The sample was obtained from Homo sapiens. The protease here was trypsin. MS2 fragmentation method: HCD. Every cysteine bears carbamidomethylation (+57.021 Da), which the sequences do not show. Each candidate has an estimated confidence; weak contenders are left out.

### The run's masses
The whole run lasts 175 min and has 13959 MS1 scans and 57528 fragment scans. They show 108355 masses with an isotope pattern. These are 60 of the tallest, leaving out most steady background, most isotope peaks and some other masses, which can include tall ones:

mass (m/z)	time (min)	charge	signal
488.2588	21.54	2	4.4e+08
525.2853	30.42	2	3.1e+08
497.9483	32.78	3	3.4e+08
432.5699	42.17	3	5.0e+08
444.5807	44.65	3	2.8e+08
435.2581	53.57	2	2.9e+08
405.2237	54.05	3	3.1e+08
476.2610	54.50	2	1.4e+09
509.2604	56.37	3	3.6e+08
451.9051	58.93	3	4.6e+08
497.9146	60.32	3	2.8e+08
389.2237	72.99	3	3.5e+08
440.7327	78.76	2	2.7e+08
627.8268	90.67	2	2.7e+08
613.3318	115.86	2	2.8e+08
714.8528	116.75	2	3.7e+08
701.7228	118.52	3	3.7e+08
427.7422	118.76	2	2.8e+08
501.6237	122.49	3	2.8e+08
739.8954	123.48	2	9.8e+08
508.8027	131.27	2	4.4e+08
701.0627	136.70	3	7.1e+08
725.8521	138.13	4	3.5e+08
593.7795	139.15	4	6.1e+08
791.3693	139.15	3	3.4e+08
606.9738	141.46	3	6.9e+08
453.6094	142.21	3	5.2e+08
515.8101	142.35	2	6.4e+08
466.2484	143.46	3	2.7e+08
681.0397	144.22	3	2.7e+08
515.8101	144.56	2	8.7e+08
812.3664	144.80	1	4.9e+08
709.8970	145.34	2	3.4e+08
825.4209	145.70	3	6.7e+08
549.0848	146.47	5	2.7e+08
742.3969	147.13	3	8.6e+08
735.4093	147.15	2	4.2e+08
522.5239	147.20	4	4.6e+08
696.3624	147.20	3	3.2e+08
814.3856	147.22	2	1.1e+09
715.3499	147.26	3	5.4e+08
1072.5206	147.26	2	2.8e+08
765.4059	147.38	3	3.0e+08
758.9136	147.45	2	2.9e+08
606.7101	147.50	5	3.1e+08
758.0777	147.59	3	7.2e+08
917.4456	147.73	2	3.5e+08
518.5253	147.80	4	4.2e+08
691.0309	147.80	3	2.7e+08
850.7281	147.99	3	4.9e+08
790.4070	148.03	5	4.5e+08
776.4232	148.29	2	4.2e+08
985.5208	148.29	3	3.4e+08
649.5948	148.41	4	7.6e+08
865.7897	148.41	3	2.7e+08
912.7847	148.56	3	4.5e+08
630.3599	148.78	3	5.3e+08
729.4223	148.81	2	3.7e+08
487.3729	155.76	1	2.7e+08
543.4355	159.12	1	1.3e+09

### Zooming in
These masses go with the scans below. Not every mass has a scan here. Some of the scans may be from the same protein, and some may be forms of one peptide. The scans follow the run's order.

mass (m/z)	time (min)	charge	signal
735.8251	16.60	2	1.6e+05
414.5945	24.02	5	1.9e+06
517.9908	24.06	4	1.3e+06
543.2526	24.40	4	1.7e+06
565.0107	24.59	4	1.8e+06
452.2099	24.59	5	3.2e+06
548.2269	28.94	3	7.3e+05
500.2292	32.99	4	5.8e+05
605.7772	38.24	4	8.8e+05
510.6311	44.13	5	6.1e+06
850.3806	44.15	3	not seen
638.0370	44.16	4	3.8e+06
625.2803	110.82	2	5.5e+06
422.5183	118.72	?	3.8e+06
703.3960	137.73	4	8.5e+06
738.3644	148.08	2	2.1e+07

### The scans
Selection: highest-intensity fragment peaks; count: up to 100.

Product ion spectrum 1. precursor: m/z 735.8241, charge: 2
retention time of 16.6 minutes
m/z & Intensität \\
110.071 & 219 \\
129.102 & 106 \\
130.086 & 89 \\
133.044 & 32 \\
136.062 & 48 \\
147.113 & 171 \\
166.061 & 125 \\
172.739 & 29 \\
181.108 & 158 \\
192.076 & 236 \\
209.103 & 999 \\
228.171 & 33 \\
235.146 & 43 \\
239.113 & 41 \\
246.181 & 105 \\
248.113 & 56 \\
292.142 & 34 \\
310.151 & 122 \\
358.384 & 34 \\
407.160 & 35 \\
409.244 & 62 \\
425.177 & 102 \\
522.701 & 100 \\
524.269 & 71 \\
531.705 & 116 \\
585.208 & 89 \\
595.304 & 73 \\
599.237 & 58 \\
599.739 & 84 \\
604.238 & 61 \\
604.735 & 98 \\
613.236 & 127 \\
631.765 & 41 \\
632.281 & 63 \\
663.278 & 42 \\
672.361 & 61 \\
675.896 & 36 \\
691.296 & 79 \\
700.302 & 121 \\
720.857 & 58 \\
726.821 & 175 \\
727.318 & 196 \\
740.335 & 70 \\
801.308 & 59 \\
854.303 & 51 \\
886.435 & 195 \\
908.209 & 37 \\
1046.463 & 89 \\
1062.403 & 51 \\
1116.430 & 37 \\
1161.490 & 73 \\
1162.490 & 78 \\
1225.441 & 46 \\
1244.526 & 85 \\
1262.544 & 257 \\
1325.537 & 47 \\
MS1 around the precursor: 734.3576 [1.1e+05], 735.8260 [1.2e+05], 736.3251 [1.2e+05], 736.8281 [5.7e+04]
Best hit: AHTDCPGHADYVK - 0.99
From: Elongation factor Tu, mitochondrial (TUFM, P49411)
Assignments:
| m/z | ion |
|---|---|
| 110.071 | imm(H) |
| 129.102 | y1-H2O |
| 130.086 | y1-NH3 |
| 133.044 | imm(C(cam)) |
| 147.113 | y1 |
| 181.108 | a2 |
| 209.103 | b2 |
| 228.171 | y2-H2O |
| 239.113 | internal-HT |
| 246.181 | y2 |
| 292.142 | b3-H2O |
| 310.151 | b3 |
| 407.160 | b4-H2O |
| 409.244 | y3 |
| 425.177 | b4 |
| 522.701 | b10-H2O++ |
| 524.269 | y4 |
| 531.705 | b10++ |
| 585.208 | b5 |
| 595.304 | y5 |
| 604.238 | b11-H2O++ |
| 613.236 | b11++ |
| 691.296 | y12-H2O++ |
| 700.302 | y12++ |
| 726.821 | parent-H2O++ |
| 727.318 | parent-NH3++ |
| 886.435 | y8 |
| 1046.463 | y9 |
| 1062.403 | b10 |
| 1161.490 | y10 |
| 1162.490 | y10 isotope |
| 1244.526 | y11-H2O |
| 1262.544 | y11 |

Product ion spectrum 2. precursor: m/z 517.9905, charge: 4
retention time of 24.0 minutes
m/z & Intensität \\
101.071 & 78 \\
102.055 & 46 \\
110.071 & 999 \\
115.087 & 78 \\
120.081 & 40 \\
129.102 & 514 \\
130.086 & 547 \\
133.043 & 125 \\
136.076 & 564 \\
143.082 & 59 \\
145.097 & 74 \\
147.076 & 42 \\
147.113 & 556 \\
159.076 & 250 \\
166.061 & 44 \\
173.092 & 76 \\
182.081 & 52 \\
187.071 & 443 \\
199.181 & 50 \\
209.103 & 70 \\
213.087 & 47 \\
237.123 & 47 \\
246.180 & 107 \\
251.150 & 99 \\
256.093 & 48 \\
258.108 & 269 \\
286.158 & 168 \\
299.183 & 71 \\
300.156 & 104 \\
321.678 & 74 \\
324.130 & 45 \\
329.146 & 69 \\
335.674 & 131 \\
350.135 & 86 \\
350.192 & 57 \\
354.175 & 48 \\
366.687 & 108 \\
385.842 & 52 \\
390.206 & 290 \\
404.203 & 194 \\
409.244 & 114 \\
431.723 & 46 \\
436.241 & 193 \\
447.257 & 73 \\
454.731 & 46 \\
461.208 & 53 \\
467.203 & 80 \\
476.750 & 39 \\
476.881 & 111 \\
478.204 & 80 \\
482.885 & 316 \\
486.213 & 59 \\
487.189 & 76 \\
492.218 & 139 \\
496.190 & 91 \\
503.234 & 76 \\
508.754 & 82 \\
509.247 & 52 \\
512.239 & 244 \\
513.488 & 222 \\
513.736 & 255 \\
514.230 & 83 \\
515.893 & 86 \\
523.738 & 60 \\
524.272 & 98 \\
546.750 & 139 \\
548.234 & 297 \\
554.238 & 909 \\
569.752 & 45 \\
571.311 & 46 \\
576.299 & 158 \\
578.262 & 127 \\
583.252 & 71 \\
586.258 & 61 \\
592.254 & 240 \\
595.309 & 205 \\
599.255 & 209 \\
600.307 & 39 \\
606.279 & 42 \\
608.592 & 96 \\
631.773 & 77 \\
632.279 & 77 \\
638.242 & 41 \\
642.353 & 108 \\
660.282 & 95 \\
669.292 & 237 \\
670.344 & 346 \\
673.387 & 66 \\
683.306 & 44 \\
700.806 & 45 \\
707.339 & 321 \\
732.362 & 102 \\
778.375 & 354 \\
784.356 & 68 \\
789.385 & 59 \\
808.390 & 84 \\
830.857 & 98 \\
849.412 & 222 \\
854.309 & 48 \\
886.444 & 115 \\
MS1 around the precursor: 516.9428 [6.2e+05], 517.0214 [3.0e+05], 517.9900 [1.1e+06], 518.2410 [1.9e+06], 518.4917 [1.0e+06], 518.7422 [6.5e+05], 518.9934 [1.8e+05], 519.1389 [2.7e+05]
Against scan 1, the neutral mass is about 598.30 Da heavier. Recurring here: that scan's y1, y2, y3, y4, y5 and y8. Moved by the same mass, divided by the ion's charge: that scan's b10++ to 830.857 (b15++ here).
Best hit: AARHYAHTDCPGHADYVK - 0.99
From: Elongation factor Tu, mitochondrial (TUFM, P49411)
Assignments:
| m/z | ion |
|---|---|
| 110.071 | imm(H) |
| 115.087 | a2 |
| 129.102 | y1-H2O |
| 130.086 | y1-NH3 |
| 133.043 | imm(C(cam)) |
| 136.076 | imm(Y) |
| 143.082 | b2 |
| 147.113 | y1 |
| 159.076 | internal-AD-CO |
| 187.071 | internal-AD |
| 209.103 | internal-AH |
| 246.180 | y2 |
| 299.183 | b3 |
| 300.156 | b5++ |
| 324.130 | internal-HAD |
| 335.674 | b6++ |
| 350.135 | internal-ADY |
| 366.687 | y6++ |
| 404.203 | b7++ |
| 409.244 | y3 |
| 436.241 | b4 |
| 454.731 | b8++ |
| 467.203 | y12+++ |
| 478.204 | internal-PGHAD |
| 487.189 | internal-HADY |
| 492.218 | b13+++ |
| 503.234 | b9-H2O++ |
| 512.239 | b9++ |
| 513.488 | parent-H2O++++ |
| 513.736 | parent-NH3++++ |
| 515.893 | b14+++ |
| 523.738 | y9++ |
| 524.272 | y4 |
| 554.238 | b15+++ |
| 583.252 | b10-H2O++ |
| 592.254 | b10++ |
| 595.309 | y5 |
| 608.592 | b16+++ |
| 631.773 | y11++ |
| 632.279 | b11-NH3++ |
| 660.282 | b12-H2O++ |
| 669.292 | b12++ |
| 670.344 | b6 |
| 732.362 | y6 |
| 789.385 | y7 |
| 830.857 | b15++ |
| 886.444 | y8 |

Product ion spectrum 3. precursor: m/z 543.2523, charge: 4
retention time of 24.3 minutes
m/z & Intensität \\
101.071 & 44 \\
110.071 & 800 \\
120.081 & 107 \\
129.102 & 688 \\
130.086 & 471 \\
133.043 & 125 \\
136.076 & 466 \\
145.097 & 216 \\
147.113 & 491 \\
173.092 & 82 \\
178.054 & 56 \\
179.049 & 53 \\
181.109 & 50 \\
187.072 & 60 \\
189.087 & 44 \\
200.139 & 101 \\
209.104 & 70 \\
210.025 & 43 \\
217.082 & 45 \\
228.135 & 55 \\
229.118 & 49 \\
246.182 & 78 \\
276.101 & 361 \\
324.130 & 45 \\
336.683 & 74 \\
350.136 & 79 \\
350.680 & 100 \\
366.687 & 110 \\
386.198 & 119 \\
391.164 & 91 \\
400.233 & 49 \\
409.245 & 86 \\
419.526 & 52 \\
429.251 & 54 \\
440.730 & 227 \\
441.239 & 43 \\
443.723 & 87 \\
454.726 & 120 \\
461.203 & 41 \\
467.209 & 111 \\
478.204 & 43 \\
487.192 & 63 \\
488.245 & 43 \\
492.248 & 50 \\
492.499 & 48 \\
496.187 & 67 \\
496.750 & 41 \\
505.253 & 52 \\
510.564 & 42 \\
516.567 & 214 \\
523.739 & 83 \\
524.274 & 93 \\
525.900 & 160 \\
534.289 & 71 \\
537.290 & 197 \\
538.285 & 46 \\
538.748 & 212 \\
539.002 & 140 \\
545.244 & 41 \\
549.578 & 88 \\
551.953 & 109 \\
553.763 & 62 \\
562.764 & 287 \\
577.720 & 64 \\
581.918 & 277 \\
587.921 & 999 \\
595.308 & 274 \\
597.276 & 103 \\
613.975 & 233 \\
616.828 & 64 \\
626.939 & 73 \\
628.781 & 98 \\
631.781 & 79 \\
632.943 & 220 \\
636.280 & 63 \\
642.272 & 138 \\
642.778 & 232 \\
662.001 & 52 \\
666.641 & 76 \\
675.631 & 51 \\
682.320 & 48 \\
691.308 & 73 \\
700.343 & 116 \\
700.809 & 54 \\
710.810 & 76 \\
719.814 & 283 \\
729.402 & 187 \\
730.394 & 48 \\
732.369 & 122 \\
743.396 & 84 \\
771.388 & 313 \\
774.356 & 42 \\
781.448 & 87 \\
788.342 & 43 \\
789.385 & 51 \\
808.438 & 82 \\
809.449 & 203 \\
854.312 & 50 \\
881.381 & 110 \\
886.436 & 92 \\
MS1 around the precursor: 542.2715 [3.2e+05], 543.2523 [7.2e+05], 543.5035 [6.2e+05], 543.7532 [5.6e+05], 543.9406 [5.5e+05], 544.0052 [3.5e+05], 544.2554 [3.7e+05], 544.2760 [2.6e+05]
Against scan 2, the neutral mass is about 101.05 Da heavier. Recurring here: that scan's y5, y6, y6++, y7, y8, y9++, y11++ and y12+++. Moved by the same mass, divided by the ion's charge: scan 2's b3 to 400.233 (b4 here), b4 to 537.290 (b5 here), b5++ to 350.680 (b6++ here), b6 to 771.388 (b7 here), b6++ to 386.198 (b7++ here).
Best hit: TAARHYAHTDCPGHADYVK - 0.99
From: Elongation factor Tu, mitochondrial (TUFM, P49411)
Assignments:
| m/z | ion |
|---|---|
| 110.071 | imm(H) |
| 129.102 | y1-H2O |
| 130.086 | y1-NH3 |
| 133.043 | imm(C(cam)) |
| 136.076 | imm(Y) |
| 145.097 | a2 |
| 147.113 | y1 |
| 173.092 | b2 |
| 181.109 | internal-AH-CO |
| 187.072 | internal-AD |
| 189.087 | internal-TD-CO |
| 209.104 | internal-AH |
| 217.082 | internal-TD |
| 246.182 | y2 |
| 324.130 | internal-HAD |
| 350.136 | internal-ADY |
| 350.680 | b6++ |
| 366.687 | y6++ |
| 386.198 | b7++ |
| 400.233 | b4 |
| 409.245 | y3 |
| 443.723 | y8++ |
| 454.726 | b8++ |
| 461.203 | b12+++ |
| 467.209 | y12+++ |
| 478.204 | internal-PGHAD |
| 487.192 | internal-HADY |
| 505.253 | b9++ |
| 523.739 | y9++ |
| 524.274 | y4 |
| 525.900 | b14+++ |
| 537.290 | b5 |
| 538.748 | parent-H2O++++ |
| 539.002 | parent-NH3++++ |
| 545.244 | y14+++ |
| 549.578 | b15+++ |
| 553.763 | b10-H2O++ |
| 562.764 | b10++ |
| 587.921 | b16+++ |
| 595.308 | y5 |
| 631.781 | y11++ |
| 642.272 | b17+++ |
| 642.778 | b11++ |
| 666.641 | y17+++ |
| 691.308 | b12++ |
| 700.343 | b6 |
| 710.810 | b13-H2O++ |
| 719.814 | b13++ |
| 732.369 | y6 |
| 743.396 | a7 |
| 771.388 | b7 |
| 788.342 | b14++ |
| 789.385 | y7 |
| 881.381 | b16++ |
| 886.436 | y8 |

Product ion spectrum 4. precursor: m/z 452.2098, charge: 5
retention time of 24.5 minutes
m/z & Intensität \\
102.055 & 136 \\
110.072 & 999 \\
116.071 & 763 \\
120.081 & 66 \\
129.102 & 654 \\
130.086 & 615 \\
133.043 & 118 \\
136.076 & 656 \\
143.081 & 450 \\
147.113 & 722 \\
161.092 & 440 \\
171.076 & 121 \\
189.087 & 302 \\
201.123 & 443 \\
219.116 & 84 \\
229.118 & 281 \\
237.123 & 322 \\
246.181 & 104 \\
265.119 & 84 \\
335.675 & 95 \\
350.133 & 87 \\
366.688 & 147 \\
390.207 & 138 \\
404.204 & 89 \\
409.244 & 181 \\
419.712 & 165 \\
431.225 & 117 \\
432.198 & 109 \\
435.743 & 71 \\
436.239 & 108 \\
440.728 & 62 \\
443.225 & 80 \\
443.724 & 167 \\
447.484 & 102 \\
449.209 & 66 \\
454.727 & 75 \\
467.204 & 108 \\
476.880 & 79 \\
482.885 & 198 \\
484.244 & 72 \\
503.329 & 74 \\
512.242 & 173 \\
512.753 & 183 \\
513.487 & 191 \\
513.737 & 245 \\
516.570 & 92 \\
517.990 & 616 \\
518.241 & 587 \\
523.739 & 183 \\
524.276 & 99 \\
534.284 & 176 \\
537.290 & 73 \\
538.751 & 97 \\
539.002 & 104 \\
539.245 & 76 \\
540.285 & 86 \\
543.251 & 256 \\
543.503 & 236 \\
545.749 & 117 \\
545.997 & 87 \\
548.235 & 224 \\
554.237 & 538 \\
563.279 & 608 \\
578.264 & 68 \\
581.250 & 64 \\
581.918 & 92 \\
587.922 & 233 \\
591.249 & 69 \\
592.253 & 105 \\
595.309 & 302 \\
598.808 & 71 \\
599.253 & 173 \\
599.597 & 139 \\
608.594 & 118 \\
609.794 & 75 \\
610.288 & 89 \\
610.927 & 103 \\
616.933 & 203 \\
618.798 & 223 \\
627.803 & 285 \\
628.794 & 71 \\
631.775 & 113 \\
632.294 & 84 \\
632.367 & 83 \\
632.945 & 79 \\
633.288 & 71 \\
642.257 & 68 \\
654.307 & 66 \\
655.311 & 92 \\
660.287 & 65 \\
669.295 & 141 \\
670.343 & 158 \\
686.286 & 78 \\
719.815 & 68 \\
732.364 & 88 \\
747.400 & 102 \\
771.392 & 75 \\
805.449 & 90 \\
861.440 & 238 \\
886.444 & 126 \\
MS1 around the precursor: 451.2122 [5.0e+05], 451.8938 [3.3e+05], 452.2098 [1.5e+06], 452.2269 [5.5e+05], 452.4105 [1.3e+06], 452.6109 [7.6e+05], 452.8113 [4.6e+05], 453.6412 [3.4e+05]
Compared with scan 3, the neutral mass is about 87.03 Da heavier. Shared peaks include scan 3's y5, y6, y6++, y8, y8++, y9++, y11++ and y12+++. Shifted by that mass, divided by the ion's charge: that scan's b16+++ to 616.933 (b17+++ here).
Best hit: STAARHYAHTDCPGHADYVK - 0.99
From: Elongation factor Tu, mitochondrial (TUFM, P49411)
Assignments:
| m/z | ion |
|---|---|
| 110.072 | imm(H) |
| 129.102 | y1-H2O |
| 130.086 | y1-NH3 |
| 133.043 | imm(C(cam)) |
| 136.076 | imm(Y) |
| 147.113 | y1 |
| 161.092 | a2 |
| 171.076 | b2-H2O |
| 189.087 | b2 |
| 246.181 | y2 |
| 350.133 | internal-ADY |
| 366.688 | y6++ |
| 409.244 | y3 |
| 436.239 | internal-AARH |
| 443.724 | y8++ |
| 467.204 | y12+++ |
| 523.739 | y9++ |
| 524.276 | y4 |
| 581.250 | y10++ |
| 595.309 | y5 |
| 616.933 | b17+++ |
| 631.775 | y11++ |
| 732.364 | y6 |
| 886.444 | y8 |

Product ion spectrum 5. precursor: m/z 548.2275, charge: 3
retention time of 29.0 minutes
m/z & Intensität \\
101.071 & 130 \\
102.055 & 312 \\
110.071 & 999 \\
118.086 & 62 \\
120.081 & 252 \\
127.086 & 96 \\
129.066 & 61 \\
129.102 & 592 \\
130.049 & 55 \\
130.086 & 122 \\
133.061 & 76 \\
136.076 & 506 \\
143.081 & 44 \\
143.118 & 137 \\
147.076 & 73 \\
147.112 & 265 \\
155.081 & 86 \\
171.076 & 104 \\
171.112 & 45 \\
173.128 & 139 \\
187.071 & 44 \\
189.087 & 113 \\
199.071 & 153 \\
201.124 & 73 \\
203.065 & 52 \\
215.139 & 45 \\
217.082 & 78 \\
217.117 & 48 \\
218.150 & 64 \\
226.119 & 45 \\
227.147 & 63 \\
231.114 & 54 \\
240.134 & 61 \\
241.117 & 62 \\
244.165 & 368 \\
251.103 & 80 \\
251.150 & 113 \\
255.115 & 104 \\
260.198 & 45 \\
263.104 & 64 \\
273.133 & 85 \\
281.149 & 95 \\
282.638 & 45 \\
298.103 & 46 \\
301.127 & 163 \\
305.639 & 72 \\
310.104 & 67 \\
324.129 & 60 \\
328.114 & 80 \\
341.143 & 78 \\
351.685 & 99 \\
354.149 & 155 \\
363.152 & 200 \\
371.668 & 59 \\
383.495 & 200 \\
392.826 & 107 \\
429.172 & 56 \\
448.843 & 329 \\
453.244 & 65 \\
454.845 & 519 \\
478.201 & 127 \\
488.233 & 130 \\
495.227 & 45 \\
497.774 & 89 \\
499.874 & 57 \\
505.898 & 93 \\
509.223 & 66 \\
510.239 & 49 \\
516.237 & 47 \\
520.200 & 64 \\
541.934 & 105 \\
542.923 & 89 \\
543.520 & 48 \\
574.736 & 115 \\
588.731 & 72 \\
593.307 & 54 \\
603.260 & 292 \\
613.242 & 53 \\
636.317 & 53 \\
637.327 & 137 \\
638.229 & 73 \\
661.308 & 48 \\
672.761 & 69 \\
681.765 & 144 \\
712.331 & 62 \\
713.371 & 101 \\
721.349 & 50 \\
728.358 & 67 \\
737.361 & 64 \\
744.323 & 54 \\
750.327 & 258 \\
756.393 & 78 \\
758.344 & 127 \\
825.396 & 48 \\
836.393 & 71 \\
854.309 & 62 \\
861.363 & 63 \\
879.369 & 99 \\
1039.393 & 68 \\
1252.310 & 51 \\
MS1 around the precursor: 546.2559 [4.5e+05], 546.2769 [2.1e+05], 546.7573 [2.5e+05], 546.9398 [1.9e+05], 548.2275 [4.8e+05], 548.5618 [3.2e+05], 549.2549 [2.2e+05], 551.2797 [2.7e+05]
Best hit: HYAHTDCPGHADYV - 0.99
From: Elongation factor Tu, mitochondrial (TUFM, P49411)
Assignments:
| m/z | ion |
|---|---|
| 110.071 | imm(H) |
| 118.086 | y1 |
| 136.076 | imm(Y) |
| 255.115 | b4++ |
| 273.133 | a2 |
| 281.149 | y2 |
| 301.127 | b2 |
| 305.639 | b5++ |
| 324.129 | internal-HAD |
| 354.149 | b6-H2O++ |
| 363.152 | b6++ |
| 478.201 | internal-PGHAD |
| 509.223 | b4 |
| 520.200 | b9++ |
| 588.731 | b10++ |
| 672.761 | b12-H2O++ |
| 681.765 | b12++ |
| 758.344 | y7 |
| 1039.393 | b9 |

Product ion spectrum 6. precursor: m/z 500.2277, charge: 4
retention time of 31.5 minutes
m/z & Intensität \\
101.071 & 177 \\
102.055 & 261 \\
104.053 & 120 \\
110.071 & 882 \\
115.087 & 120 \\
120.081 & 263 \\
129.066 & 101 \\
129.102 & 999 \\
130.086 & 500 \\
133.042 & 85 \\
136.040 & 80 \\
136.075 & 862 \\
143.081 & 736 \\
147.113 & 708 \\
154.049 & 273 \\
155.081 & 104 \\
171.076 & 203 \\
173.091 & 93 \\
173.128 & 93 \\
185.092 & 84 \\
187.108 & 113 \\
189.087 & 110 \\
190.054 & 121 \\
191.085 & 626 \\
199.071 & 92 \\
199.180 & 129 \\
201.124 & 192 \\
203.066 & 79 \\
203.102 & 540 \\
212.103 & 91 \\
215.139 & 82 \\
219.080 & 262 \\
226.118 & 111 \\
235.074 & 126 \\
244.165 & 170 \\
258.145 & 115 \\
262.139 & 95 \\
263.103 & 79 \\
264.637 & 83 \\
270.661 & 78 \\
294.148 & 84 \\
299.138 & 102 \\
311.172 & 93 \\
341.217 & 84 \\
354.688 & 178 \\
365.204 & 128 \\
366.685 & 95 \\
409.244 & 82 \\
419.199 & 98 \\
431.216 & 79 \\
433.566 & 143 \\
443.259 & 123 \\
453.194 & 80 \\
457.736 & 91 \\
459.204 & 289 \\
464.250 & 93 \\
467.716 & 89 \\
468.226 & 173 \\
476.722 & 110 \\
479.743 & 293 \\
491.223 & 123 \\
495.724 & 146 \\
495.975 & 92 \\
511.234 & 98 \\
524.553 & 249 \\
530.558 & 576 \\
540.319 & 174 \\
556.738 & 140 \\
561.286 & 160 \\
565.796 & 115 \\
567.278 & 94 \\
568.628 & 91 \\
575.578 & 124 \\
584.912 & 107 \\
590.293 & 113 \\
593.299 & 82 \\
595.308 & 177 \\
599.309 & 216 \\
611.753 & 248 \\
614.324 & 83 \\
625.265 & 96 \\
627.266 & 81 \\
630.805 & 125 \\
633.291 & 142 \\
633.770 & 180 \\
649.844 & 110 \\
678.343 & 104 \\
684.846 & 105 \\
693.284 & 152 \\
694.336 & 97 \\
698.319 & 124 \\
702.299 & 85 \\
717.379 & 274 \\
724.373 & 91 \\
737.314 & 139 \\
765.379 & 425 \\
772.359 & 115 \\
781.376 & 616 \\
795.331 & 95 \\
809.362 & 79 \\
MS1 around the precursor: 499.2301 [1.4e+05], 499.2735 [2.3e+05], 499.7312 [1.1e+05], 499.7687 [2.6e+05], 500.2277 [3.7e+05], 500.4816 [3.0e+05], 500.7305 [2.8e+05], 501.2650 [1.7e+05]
Against scan 2, this peptide measures about 71.05 Da lighter. Recurring here: scan 2's y1, y3, y5 and y6++. Moved by the same mass, divided by the ion's charge: scan 2's b5++ to 264.637 (b4++ here), b9++ to 476.722 (b8++ here), b10++ to 556.738 (b9++ here), b12++ to 633.770 (b11++ here), b15++ to 795.331 (b14++ here).
Best hit: ARHYAHTDCPGHADYVK - 0.90
From: Elongation factor Tu, mitochondrial (TUFM, P49411)
Assignments:
| m/z | ion |
|---|---|
| 110.071 | imm(H) |
| 129.102 | y1-H2O |
| 130.086 | y1-NH3 |
| 133.042 | imm(C(cam)) |
| 136.075 | imm(Y) |
| 147.113 | y1 |
| 264.637 | b4++ |
| 365.204 | b3 |
| 366.685 | y6++ |
| 409.244 | y3 |
| 467.716 | b8-H2O++ |
| 476.722 | b8++ |
| 495.724 | parent-H2O++++ |
| 495.975 | parent-NH3++++ |
| 511.234 | b4-NH3 |
| 530.558 | b14+++ |
| 556.738 | b9++ |
| 584.912 | b15+++ |
| 595.308 | y5 |
| 599.309 | b5 |
| 625.265 | b11-NH3++ |
| 633.770 | b11++ |
| 702.299 | b12++ |
| 772.359 | y7-NH3 |
| 795.331 | b14++ |

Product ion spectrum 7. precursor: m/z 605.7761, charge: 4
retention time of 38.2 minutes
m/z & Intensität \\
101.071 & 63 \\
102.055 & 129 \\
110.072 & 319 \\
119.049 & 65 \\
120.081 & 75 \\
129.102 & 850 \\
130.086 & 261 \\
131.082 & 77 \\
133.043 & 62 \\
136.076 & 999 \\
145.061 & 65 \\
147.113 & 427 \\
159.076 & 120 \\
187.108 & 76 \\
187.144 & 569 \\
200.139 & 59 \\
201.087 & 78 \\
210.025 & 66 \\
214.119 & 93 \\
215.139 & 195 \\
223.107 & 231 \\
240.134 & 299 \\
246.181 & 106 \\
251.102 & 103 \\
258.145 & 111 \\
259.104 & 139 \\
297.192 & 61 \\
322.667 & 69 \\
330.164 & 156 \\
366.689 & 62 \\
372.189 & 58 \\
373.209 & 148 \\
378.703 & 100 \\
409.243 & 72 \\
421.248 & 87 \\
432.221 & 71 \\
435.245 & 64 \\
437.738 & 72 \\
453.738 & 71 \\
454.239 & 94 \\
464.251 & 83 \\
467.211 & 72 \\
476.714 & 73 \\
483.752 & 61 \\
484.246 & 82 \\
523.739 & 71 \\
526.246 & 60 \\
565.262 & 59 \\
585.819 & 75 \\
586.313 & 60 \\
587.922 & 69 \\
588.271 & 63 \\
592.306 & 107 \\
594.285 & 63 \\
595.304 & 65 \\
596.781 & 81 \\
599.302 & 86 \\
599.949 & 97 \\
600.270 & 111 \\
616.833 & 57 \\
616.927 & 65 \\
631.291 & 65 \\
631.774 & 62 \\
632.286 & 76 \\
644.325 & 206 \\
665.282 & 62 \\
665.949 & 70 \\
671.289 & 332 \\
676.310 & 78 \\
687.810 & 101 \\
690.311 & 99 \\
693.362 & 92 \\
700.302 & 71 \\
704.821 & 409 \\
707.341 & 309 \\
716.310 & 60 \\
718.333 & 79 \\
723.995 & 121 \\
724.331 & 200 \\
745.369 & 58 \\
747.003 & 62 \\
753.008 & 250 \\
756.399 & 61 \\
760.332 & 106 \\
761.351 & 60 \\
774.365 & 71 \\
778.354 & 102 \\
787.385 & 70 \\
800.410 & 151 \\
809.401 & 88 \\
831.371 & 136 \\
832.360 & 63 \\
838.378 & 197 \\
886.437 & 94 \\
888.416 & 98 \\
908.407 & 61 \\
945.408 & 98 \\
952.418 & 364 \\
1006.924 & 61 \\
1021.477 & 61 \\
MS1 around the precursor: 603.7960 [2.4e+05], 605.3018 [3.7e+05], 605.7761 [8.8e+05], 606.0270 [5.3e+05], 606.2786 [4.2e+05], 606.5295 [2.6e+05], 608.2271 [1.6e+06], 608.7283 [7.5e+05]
Relative to scan 4, this peptide measures about 163.06 Da heavier. The peaks in common include scan 4's y2, y3, y5, y6++, y8, y9++, y11++ and y12+++. Shifted by that mass, divided by the ion's charge: scan 4's b17+++ to 671.289 (b18+++ here).
Best hit: YSTAARHYAHTDCPGHADYVK - 0.99
From: Elongation factor Tu, mitochondrial (TUFM, P49411)
Assignments:
| m/z | ion |
|---|---|
| 110.072 | imm(H) |
| 129.102 | y1-H2O |
| 130.086 | y1-NH3 |
| 133.043 | imm(C(cam)) |
| 136.076 | imm(Y) |
| 147.113 | y1 |
| 223.107 | a2 |
| 246.181 | y2 |
| 251.102 | b2 |
| 366.689 | y6++ |
| 409.243 | y3 |
| 467.211 | y12+++ |
| 523.739 | y9++ |
| 595.304 | y5 |
| 631.774 | y11++ |
| 671.289 | b18+++ |
| 687.810 | b12++ |
| 690.311 | y18+++ |
| 700.302 | y12++ |
| 723.995 | y19+++ |
| 724.331 | y19+++ isotope |
| 753.008 | y20+++ |
| 787.385 | b7 |
| 886.437 | y8 |
| 1021.477 | b9 |

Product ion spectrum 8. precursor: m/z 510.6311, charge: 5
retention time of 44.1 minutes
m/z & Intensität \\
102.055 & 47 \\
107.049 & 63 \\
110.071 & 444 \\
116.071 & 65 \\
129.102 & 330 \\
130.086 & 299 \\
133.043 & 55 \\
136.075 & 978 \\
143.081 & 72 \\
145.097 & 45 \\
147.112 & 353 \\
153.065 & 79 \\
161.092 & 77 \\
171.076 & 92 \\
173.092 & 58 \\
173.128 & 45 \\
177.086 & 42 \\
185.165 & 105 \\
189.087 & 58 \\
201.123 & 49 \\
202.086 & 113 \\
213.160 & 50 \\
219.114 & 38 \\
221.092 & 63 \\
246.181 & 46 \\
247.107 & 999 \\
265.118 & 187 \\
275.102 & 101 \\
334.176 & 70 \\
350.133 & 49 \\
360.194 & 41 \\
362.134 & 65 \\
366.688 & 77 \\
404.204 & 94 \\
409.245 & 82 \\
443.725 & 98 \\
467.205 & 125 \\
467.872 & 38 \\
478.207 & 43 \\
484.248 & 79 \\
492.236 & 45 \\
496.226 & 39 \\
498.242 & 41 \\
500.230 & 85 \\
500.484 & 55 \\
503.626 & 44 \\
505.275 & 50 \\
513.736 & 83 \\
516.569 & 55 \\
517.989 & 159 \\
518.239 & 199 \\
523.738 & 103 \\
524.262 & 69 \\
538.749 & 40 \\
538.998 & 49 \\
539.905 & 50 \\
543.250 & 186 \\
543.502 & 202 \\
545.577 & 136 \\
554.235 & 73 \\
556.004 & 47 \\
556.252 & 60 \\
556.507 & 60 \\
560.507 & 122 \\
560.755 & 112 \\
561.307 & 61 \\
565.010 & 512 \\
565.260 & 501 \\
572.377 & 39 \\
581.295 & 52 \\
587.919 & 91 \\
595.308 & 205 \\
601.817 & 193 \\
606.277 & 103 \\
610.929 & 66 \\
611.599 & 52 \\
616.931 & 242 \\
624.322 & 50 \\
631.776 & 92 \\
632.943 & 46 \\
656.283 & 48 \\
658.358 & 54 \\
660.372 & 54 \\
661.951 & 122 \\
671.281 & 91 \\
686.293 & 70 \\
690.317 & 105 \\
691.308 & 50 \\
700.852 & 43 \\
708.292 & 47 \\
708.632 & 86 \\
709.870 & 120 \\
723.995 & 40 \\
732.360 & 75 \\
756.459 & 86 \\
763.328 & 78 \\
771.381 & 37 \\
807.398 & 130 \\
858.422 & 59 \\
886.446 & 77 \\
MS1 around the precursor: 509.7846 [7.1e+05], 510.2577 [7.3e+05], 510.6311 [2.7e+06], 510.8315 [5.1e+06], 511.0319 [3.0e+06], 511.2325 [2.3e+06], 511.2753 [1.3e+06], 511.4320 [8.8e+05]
Compared with scan 7, this peptide measures about 129.04 Da heavier. Recurring here: that scan's y5, y6++, y8, y9++, y11++, y12+++, y18+++ and y19+++.
Best hit: EYSTAARHYAHTDCPGHADYVK - 0.99
From: Elongation factor Tu, mitochondrial (TUFM, P49411)
Assignments:
| m/z | ion |
|---|---|
| 102.055 | a1 |
| 110.071 | imm(H) |
| 129.102 | y1-H2O |
| 130.086 | y1-NH3 |
| 133.043 | imm(C(cam)) |
| 136.075 | imm(Y) |
| 147.112 | y1 |
| 246.181 | y2 |
| 265.118 | a2 |
| 275.102 | b2-H2O |
| 350.133 | internal-ADY |
| 362.134 | b3-H2O |
| 366.688 | y6++ |
| 409.245 | y3 |
| 443.725 | y8++ |
| 467.205 | y12+++ |
| 478.207 | internal-PGHAD |
| 523.738 | y9++ |
| 524.262 | y4 |
| 595.308 | y5 |
| 631.776 | y11++ |
| 690.317 | y18+++ |
| 691.308 | y12-H2O++ |
| 723.995 | y19+++ |
| 732.360 | y6 |
| 771.381 | y7-H2O |
| 886.446 | y8 |

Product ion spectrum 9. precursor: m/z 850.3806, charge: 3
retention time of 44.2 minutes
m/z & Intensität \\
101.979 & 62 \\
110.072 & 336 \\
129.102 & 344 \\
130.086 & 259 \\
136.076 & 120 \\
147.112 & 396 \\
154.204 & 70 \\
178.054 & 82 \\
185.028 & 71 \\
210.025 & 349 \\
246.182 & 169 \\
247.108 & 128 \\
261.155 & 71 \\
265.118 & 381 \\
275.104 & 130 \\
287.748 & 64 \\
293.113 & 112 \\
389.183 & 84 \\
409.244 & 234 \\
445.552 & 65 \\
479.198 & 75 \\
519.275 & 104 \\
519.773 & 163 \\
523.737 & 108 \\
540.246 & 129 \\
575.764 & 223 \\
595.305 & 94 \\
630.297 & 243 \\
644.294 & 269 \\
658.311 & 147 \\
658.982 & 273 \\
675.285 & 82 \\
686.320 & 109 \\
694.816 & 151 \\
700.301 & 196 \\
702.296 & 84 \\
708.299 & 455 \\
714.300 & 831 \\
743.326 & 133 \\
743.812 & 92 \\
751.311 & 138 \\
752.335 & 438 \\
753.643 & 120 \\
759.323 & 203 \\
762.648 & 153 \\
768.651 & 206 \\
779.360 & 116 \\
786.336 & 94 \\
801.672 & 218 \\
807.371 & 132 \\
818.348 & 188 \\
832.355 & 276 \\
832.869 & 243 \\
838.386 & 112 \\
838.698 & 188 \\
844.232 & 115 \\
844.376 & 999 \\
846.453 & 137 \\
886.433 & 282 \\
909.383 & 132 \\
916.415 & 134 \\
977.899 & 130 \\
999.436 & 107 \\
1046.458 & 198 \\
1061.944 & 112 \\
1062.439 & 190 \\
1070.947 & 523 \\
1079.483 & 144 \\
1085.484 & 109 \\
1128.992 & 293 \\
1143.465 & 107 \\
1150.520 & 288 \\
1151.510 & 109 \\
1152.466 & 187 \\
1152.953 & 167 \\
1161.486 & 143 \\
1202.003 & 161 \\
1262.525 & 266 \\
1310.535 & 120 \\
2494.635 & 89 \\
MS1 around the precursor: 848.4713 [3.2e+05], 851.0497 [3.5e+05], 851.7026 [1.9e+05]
The same neutral mass as scan 8, in a different charge state and at about the same time. Shared peaks include that scan's y1, y2, y3, y5, y8 and y9++.
Best hit: EYSTAARHYAHTDCPGHADYVK - 0.99
From: Elongation factor Tu, mitochondrial (TUFM, P49411)
Assignments:
| m/z | ion |
|---|---|
| 110.072 | imm(H) |
| 129.102 | y1-H2O |
| 130.086 | y1-NH3 |
| 136.076 | imm(Y) |
| 147.112 | y1 |
| 246.182 | y2 |
| 265.118 | a2 |
| 275.104 | b2-H2O |
| 293.113 | b2 |
| 409.244 | y3 |
| 523.737 | y9++ |
| 540.246 | b9++ |
| 575.764 | b10++ |
| 595.305 | y5 |
| 644.294 | b11++ |
| 686.320 | b12-NH3++ |
| 694.816 | b12++ |
| 700.301 | y12++ |
| 743.326 | b13-H2O++ |
| 743.812 | b13-NH3++ |
| 752.335 | b13++ |
| 779.360 | b7 |
| 832.355 | b14++ |
| 844.376 | parent-H2O+++ |
| 886.433 | y8 |
| 909.383 | b16++ |
| 916.415 | b8 |
| 977.899 | b17++ |
| 999.436 | y17++ |
| 1046.458 | y9 |
| 1061.944 | b19-H2O++ |
| 1062.439 | b19-NH3++ |
| 1070.947 | b19++ |
| 1079.483 | b9 |
| 1085.484 | y19++ |
| 1128.992 | y20++ |
| 1143.465 | b20-H2O++ |
| 1150.520 | b10 |
| 1152.466 | b20++ |
| 1161.486 | y10 |
| 1202.003 | b21++ |
| 1262.525 | y11 |

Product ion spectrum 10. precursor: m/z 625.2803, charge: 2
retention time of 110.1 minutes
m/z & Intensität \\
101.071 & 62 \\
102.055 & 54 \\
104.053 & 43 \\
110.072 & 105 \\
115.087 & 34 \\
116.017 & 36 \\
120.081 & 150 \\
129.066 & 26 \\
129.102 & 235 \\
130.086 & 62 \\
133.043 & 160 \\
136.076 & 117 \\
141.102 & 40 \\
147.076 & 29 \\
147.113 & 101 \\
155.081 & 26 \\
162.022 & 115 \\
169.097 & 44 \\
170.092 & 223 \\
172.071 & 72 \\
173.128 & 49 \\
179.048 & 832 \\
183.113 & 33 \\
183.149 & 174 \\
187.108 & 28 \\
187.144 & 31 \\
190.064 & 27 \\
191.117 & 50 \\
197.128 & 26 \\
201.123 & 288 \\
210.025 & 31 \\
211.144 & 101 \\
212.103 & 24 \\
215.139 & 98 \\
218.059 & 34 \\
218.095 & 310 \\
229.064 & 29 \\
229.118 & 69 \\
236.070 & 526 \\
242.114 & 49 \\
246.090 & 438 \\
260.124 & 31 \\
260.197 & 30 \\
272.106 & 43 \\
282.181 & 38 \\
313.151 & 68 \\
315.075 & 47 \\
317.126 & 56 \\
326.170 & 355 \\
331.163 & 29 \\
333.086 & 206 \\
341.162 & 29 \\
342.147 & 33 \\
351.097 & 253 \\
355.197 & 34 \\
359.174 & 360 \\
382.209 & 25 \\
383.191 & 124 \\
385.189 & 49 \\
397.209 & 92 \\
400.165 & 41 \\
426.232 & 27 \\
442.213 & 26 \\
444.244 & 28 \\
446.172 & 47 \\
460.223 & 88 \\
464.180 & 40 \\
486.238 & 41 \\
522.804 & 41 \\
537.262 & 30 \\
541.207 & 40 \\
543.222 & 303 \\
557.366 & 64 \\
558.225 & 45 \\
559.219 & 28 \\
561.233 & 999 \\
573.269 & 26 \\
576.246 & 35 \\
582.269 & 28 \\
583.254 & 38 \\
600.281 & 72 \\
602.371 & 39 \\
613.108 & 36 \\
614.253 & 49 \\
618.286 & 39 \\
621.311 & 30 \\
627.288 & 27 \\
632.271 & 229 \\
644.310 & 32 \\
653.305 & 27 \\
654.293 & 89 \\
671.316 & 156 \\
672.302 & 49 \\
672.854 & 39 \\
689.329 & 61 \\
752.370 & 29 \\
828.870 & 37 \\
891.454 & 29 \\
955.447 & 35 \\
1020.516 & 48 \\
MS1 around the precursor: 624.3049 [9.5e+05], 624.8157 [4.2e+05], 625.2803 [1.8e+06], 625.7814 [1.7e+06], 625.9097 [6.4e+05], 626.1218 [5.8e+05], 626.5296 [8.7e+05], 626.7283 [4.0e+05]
Best hit: NMITGTAPLDGC - 0.99
From: Elongation factor Tu, mitochondrial (TUFM, P49411)
Assignments:
| m/z | ion |
|---|---|
| 104.053 | imm(M) |
| 133.043 | imm(C(cam)) |
| 141.102 | internal-AP-CO |
| 169.097 | internal-AP |
| 179.048 | y1 |
| 183.149 | internal-PL-CO |
| 187.144 | internal-IT-CO |
| 197.128 | internal-IT-H2O |
| 201.123 | internal-LD-CO |
| 211.144 | internal-PL |
| 215.139 | internal-IT |
| 218.059 | y2-H2O |
| 218.095 | a2 |
| 229.064 | b2-NH3 |
| 229.118 | internal-LD |
| 236.070 | y2 |
| 242.114 | internal-TGT-H2O |
| 246.090 | b2 |
| 260.124 | internal-TGT |
| 282.181 | internal-APL |
| 326.170 | internal-PLD |
| 331.163 | internal-TGTA |
| 333.086 | y3-H2O |
| 341.162 | b3-H2O |
| 342.147 | b3-NH3 |
| 351.097 | y3 |
| 359.174 | b3 |
| 383.191 | internal-PLDG |
| 397.209 | internal-APLD |
| 442.213 | b4-H2O |
| 446.172 | y4-H2O |
| 460.223 | b4 |
| 464.180 | y4 |
| 543.222 | y5-H2O |
| 561.233 | y5 |
| 600.281 | b6-H2O |
| 618.286 | b6 |
| 632.271 | y6 |
| 671.316 | b7-H2O |
| 672.302 | b7-NH3 |
| 689.329 | b7 |

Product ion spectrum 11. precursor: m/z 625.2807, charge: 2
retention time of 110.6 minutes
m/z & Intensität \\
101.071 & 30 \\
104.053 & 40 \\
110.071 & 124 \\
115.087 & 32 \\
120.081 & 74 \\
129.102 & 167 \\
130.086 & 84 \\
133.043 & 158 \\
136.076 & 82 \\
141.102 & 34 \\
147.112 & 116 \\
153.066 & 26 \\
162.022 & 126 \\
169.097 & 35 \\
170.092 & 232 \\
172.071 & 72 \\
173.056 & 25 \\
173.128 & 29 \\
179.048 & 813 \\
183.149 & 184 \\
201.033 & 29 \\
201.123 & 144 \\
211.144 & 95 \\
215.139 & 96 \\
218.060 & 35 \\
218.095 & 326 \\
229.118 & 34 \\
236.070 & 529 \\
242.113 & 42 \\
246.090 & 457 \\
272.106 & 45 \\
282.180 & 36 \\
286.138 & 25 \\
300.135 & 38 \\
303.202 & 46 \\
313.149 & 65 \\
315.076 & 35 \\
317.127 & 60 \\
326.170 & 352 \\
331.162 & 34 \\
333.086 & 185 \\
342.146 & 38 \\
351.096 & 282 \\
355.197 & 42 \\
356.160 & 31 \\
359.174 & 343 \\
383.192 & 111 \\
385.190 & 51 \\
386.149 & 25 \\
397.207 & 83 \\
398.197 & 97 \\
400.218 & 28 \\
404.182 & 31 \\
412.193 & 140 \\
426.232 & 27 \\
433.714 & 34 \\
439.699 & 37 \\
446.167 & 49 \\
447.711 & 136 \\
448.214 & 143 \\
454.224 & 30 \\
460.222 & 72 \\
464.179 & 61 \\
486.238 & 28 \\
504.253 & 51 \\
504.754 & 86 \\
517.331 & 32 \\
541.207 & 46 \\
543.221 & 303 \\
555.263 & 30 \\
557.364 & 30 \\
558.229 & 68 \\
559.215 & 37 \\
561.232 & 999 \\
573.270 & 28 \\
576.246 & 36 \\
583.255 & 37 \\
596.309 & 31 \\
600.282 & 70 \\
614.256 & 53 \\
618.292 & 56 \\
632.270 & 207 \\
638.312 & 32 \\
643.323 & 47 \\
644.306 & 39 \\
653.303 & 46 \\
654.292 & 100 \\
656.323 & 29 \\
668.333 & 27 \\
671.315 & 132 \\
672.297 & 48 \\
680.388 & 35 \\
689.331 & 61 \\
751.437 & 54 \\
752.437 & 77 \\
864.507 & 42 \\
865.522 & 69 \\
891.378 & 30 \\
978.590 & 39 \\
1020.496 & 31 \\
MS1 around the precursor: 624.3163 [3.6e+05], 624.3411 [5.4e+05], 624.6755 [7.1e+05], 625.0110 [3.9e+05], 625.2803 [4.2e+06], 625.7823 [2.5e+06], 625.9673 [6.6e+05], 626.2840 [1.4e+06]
Same precursor as scan 10. Recurring here: scan 10's b6, b7, y1, y2, y3, y4, y5 and y6.
Best hit: NMITGTAPLDGC - 0.99
From: Elongation factor Tu, mitochondrial (TUFM, P49411)
Assignments:
| m/z | ion |
|---|---|
| 104.053 | imm(M) |
| 133.043 | imm(C(cam)) |
| 141.102 | internal-AP-CO |
| 169.097 | internal-AP |
| 173.056 | internal-DG |
| 179.048 | y1 |
| 183.149 | internal-PL-CO |
| 201.123 | internal-LD-CO |
| 211.144 | internal-PL |
| 215.139 | internal-IT |
| 218.060 | y2-H2O |
| 218.095 | a2 |
| 229.118 | internal-LD |
| 236.070 | y2 |
| 246.090 | b2 |
| 282.180 | internal-APL |
| 286.138 | internal-LDG |
| 326.170 | internal-PLD |
| 331.162 | internal-TGTA |
| 333.086 | y3-H2O |
| 342.146 | b3-NH3 |
| 351.096 | y3 |
| 359.174 | b3 |
| 383.192 | internal-PLDG |
| 397.207 | internal-APLD |
| 446.167 | y4-H2O |
| 460.222 | b4 |
| 464.179 | y4 |
| 543.221 | y5-H2O |
| 561.232 | y5 |
| 600.282 | b6-H2O |
| 614.256 | y6-H2O |
| 618.292 | b6 |
| 632.270 | y6 |
| 671.315 | b7-H2O |
| 672.297 | b7-NH3 |
| 689.331 | b7 |
| 891.378 | y9 |

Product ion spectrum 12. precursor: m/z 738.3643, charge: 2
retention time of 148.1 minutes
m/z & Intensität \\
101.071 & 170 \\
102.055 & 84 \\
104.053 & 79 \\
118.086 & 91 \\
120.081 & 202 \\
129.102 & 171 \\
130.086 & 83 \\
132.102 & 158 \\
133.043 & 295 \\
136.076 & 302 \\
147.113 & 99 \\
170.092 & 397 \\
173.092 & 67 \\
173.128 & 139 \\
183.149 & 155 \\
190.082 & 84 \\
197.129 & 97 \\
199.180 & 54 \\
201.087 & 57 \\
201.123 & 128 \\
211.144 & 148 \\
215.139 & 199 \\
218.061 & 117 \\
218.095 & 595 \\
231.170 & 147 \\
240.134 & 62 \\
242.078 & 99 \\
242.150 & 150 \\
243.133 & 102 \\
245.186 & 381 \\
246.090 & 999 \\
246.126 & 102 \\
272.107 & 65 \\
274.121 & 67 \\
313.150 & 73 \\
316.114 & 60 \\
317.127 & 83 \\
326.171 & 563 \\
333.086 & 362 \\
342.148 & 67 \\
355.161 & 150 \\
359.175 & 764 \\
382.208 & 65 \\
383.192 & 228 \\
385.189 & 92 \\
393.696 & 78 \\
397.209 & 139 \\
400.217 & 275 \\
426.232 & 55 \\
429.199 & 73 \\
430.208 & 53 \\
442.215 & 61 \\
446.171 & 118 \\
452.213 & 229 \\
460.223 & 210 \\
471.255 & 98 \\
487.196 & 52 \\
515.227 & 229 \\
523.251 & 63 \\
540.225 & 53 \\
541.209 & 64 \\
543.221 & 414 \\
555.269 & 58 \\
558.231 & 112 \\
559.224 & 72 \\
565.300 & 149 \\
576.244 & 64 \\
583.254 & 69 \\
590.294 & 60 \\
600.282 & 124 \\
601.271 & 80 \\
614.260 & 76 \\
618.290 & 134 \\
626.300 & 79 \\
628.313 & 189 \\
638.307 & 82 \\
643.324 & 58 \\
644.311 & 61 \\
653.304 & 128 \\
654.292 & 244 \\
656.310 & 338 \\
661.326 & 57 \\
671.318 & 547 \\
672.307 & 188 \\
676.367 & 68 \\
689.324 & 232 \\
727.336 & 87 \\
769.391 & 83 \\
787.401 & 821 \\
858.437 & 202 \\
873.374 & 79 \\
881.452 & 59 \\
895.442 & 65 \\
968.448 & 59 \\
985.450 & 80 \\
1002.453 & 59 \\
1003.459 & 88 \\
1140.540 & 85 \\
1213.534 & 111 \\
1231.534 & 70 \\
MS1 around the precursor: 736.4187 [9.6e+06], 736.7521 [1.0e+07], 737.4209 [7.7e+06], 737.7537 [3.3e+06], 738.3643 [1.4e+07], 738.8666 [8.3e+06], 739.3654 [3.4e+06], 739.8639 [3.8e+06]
Against scan 11, this peptide measures about 226.17 Da heavier. Shared peaks include that scan's b2, b3, b4, b6 and b7. Shifted by that mass: scan 11's y5 to 787.401 (y7 here), y6 to 858.437 (y8 here).
Best hit: NMITGTAPLDGCIL - 0.99
From: Elongation factor Tu, mitochondrial (TUFM, P49411)
Assignments:
| m/z | ion |
|---|---|
| 104.053 | imm(M) |
| 132.102 | y1 |
| 133.043 | imm(C(cam)) |
| 218.095 | a2 |
| 245.186 | y2 |
| 246.090 | b2 |
| 326.171 | internal-PLD |
| 333.086 | internal-DGC |
| 342.148 | b3-NH3 |
| 359.175 | b3 |
| 383.192 | internal-PLDG |
| 397.209 | internal-APLD |
| 442.215 | b4-H2O |
| 446.171 | internal-LDGC |
| 460.223 | b4 |
| 543.221 | internal-PLDGC |
| 590.294 | a6 |
| 600.282 | b6-H2O |
| 618.290 | b6 |
| 656.310 | internal-PLDGCI |
| 671.318 | b7-H2O |
| 672.307 | b7-NH3 |
| 689.324 | b7 |
| 769.391 | y7-H2O |
| 787.401 | y7 |
| 858.437 | y8 |
| 881.452 | b9-H2O |
| 1213.534 | b12-H2O |
| 1231.534 | b12 |

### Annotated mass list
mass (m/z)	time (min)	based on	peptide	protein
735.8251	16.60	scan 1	AHTDCPGHADYVK	TUFM
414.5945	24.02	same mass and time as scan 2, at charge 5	AARHYAHTDCPGHADYVK	TUFM
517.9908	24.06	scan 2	AARHYAHTDCPGHADYVK	TUFM
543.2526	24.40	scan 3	TAARHYAHTDCPGHADYVK	TUFM
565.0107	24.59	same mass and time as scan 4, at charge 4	STAARHYAHTDCPGHADYVK	TUFM
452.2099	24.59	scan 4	STAARHYAHTDCPGHADYVK	TUFM
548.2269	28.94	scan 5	HYAHTDCPGHADYV	TUFM
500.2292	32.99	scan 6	ARHYAHTDCPGHADYVK	TUFM
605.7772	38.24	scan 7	YSTAARHYAHTDCPGHADYVK	TUFM
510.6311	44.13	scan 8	EYSTAARHYAHTDCPGHADYVK	TUFM
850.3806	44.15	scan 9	EYSTAARHYAHTDCPGHADYVK	TUFM
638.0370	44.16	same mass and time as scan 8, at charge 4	EYSTAARHYAHTDCPGHADYVK	TUFM
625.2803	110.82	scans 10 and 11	NMITGTAPLDGC	TUFM
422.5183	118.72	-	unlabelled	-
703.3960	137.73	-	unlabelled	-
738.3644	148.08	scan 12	NMITGTAPLDGCIL	TUFM

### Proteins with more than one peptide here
- Scans 1, 2, 3, 4, 5, 6, 7, 8, 9, 10, 11 and 12: 10 peptides of Elongation factor Tu, mitochondrial (TUFM, P49411). These scans cover residues 117-152 of its 455 residues.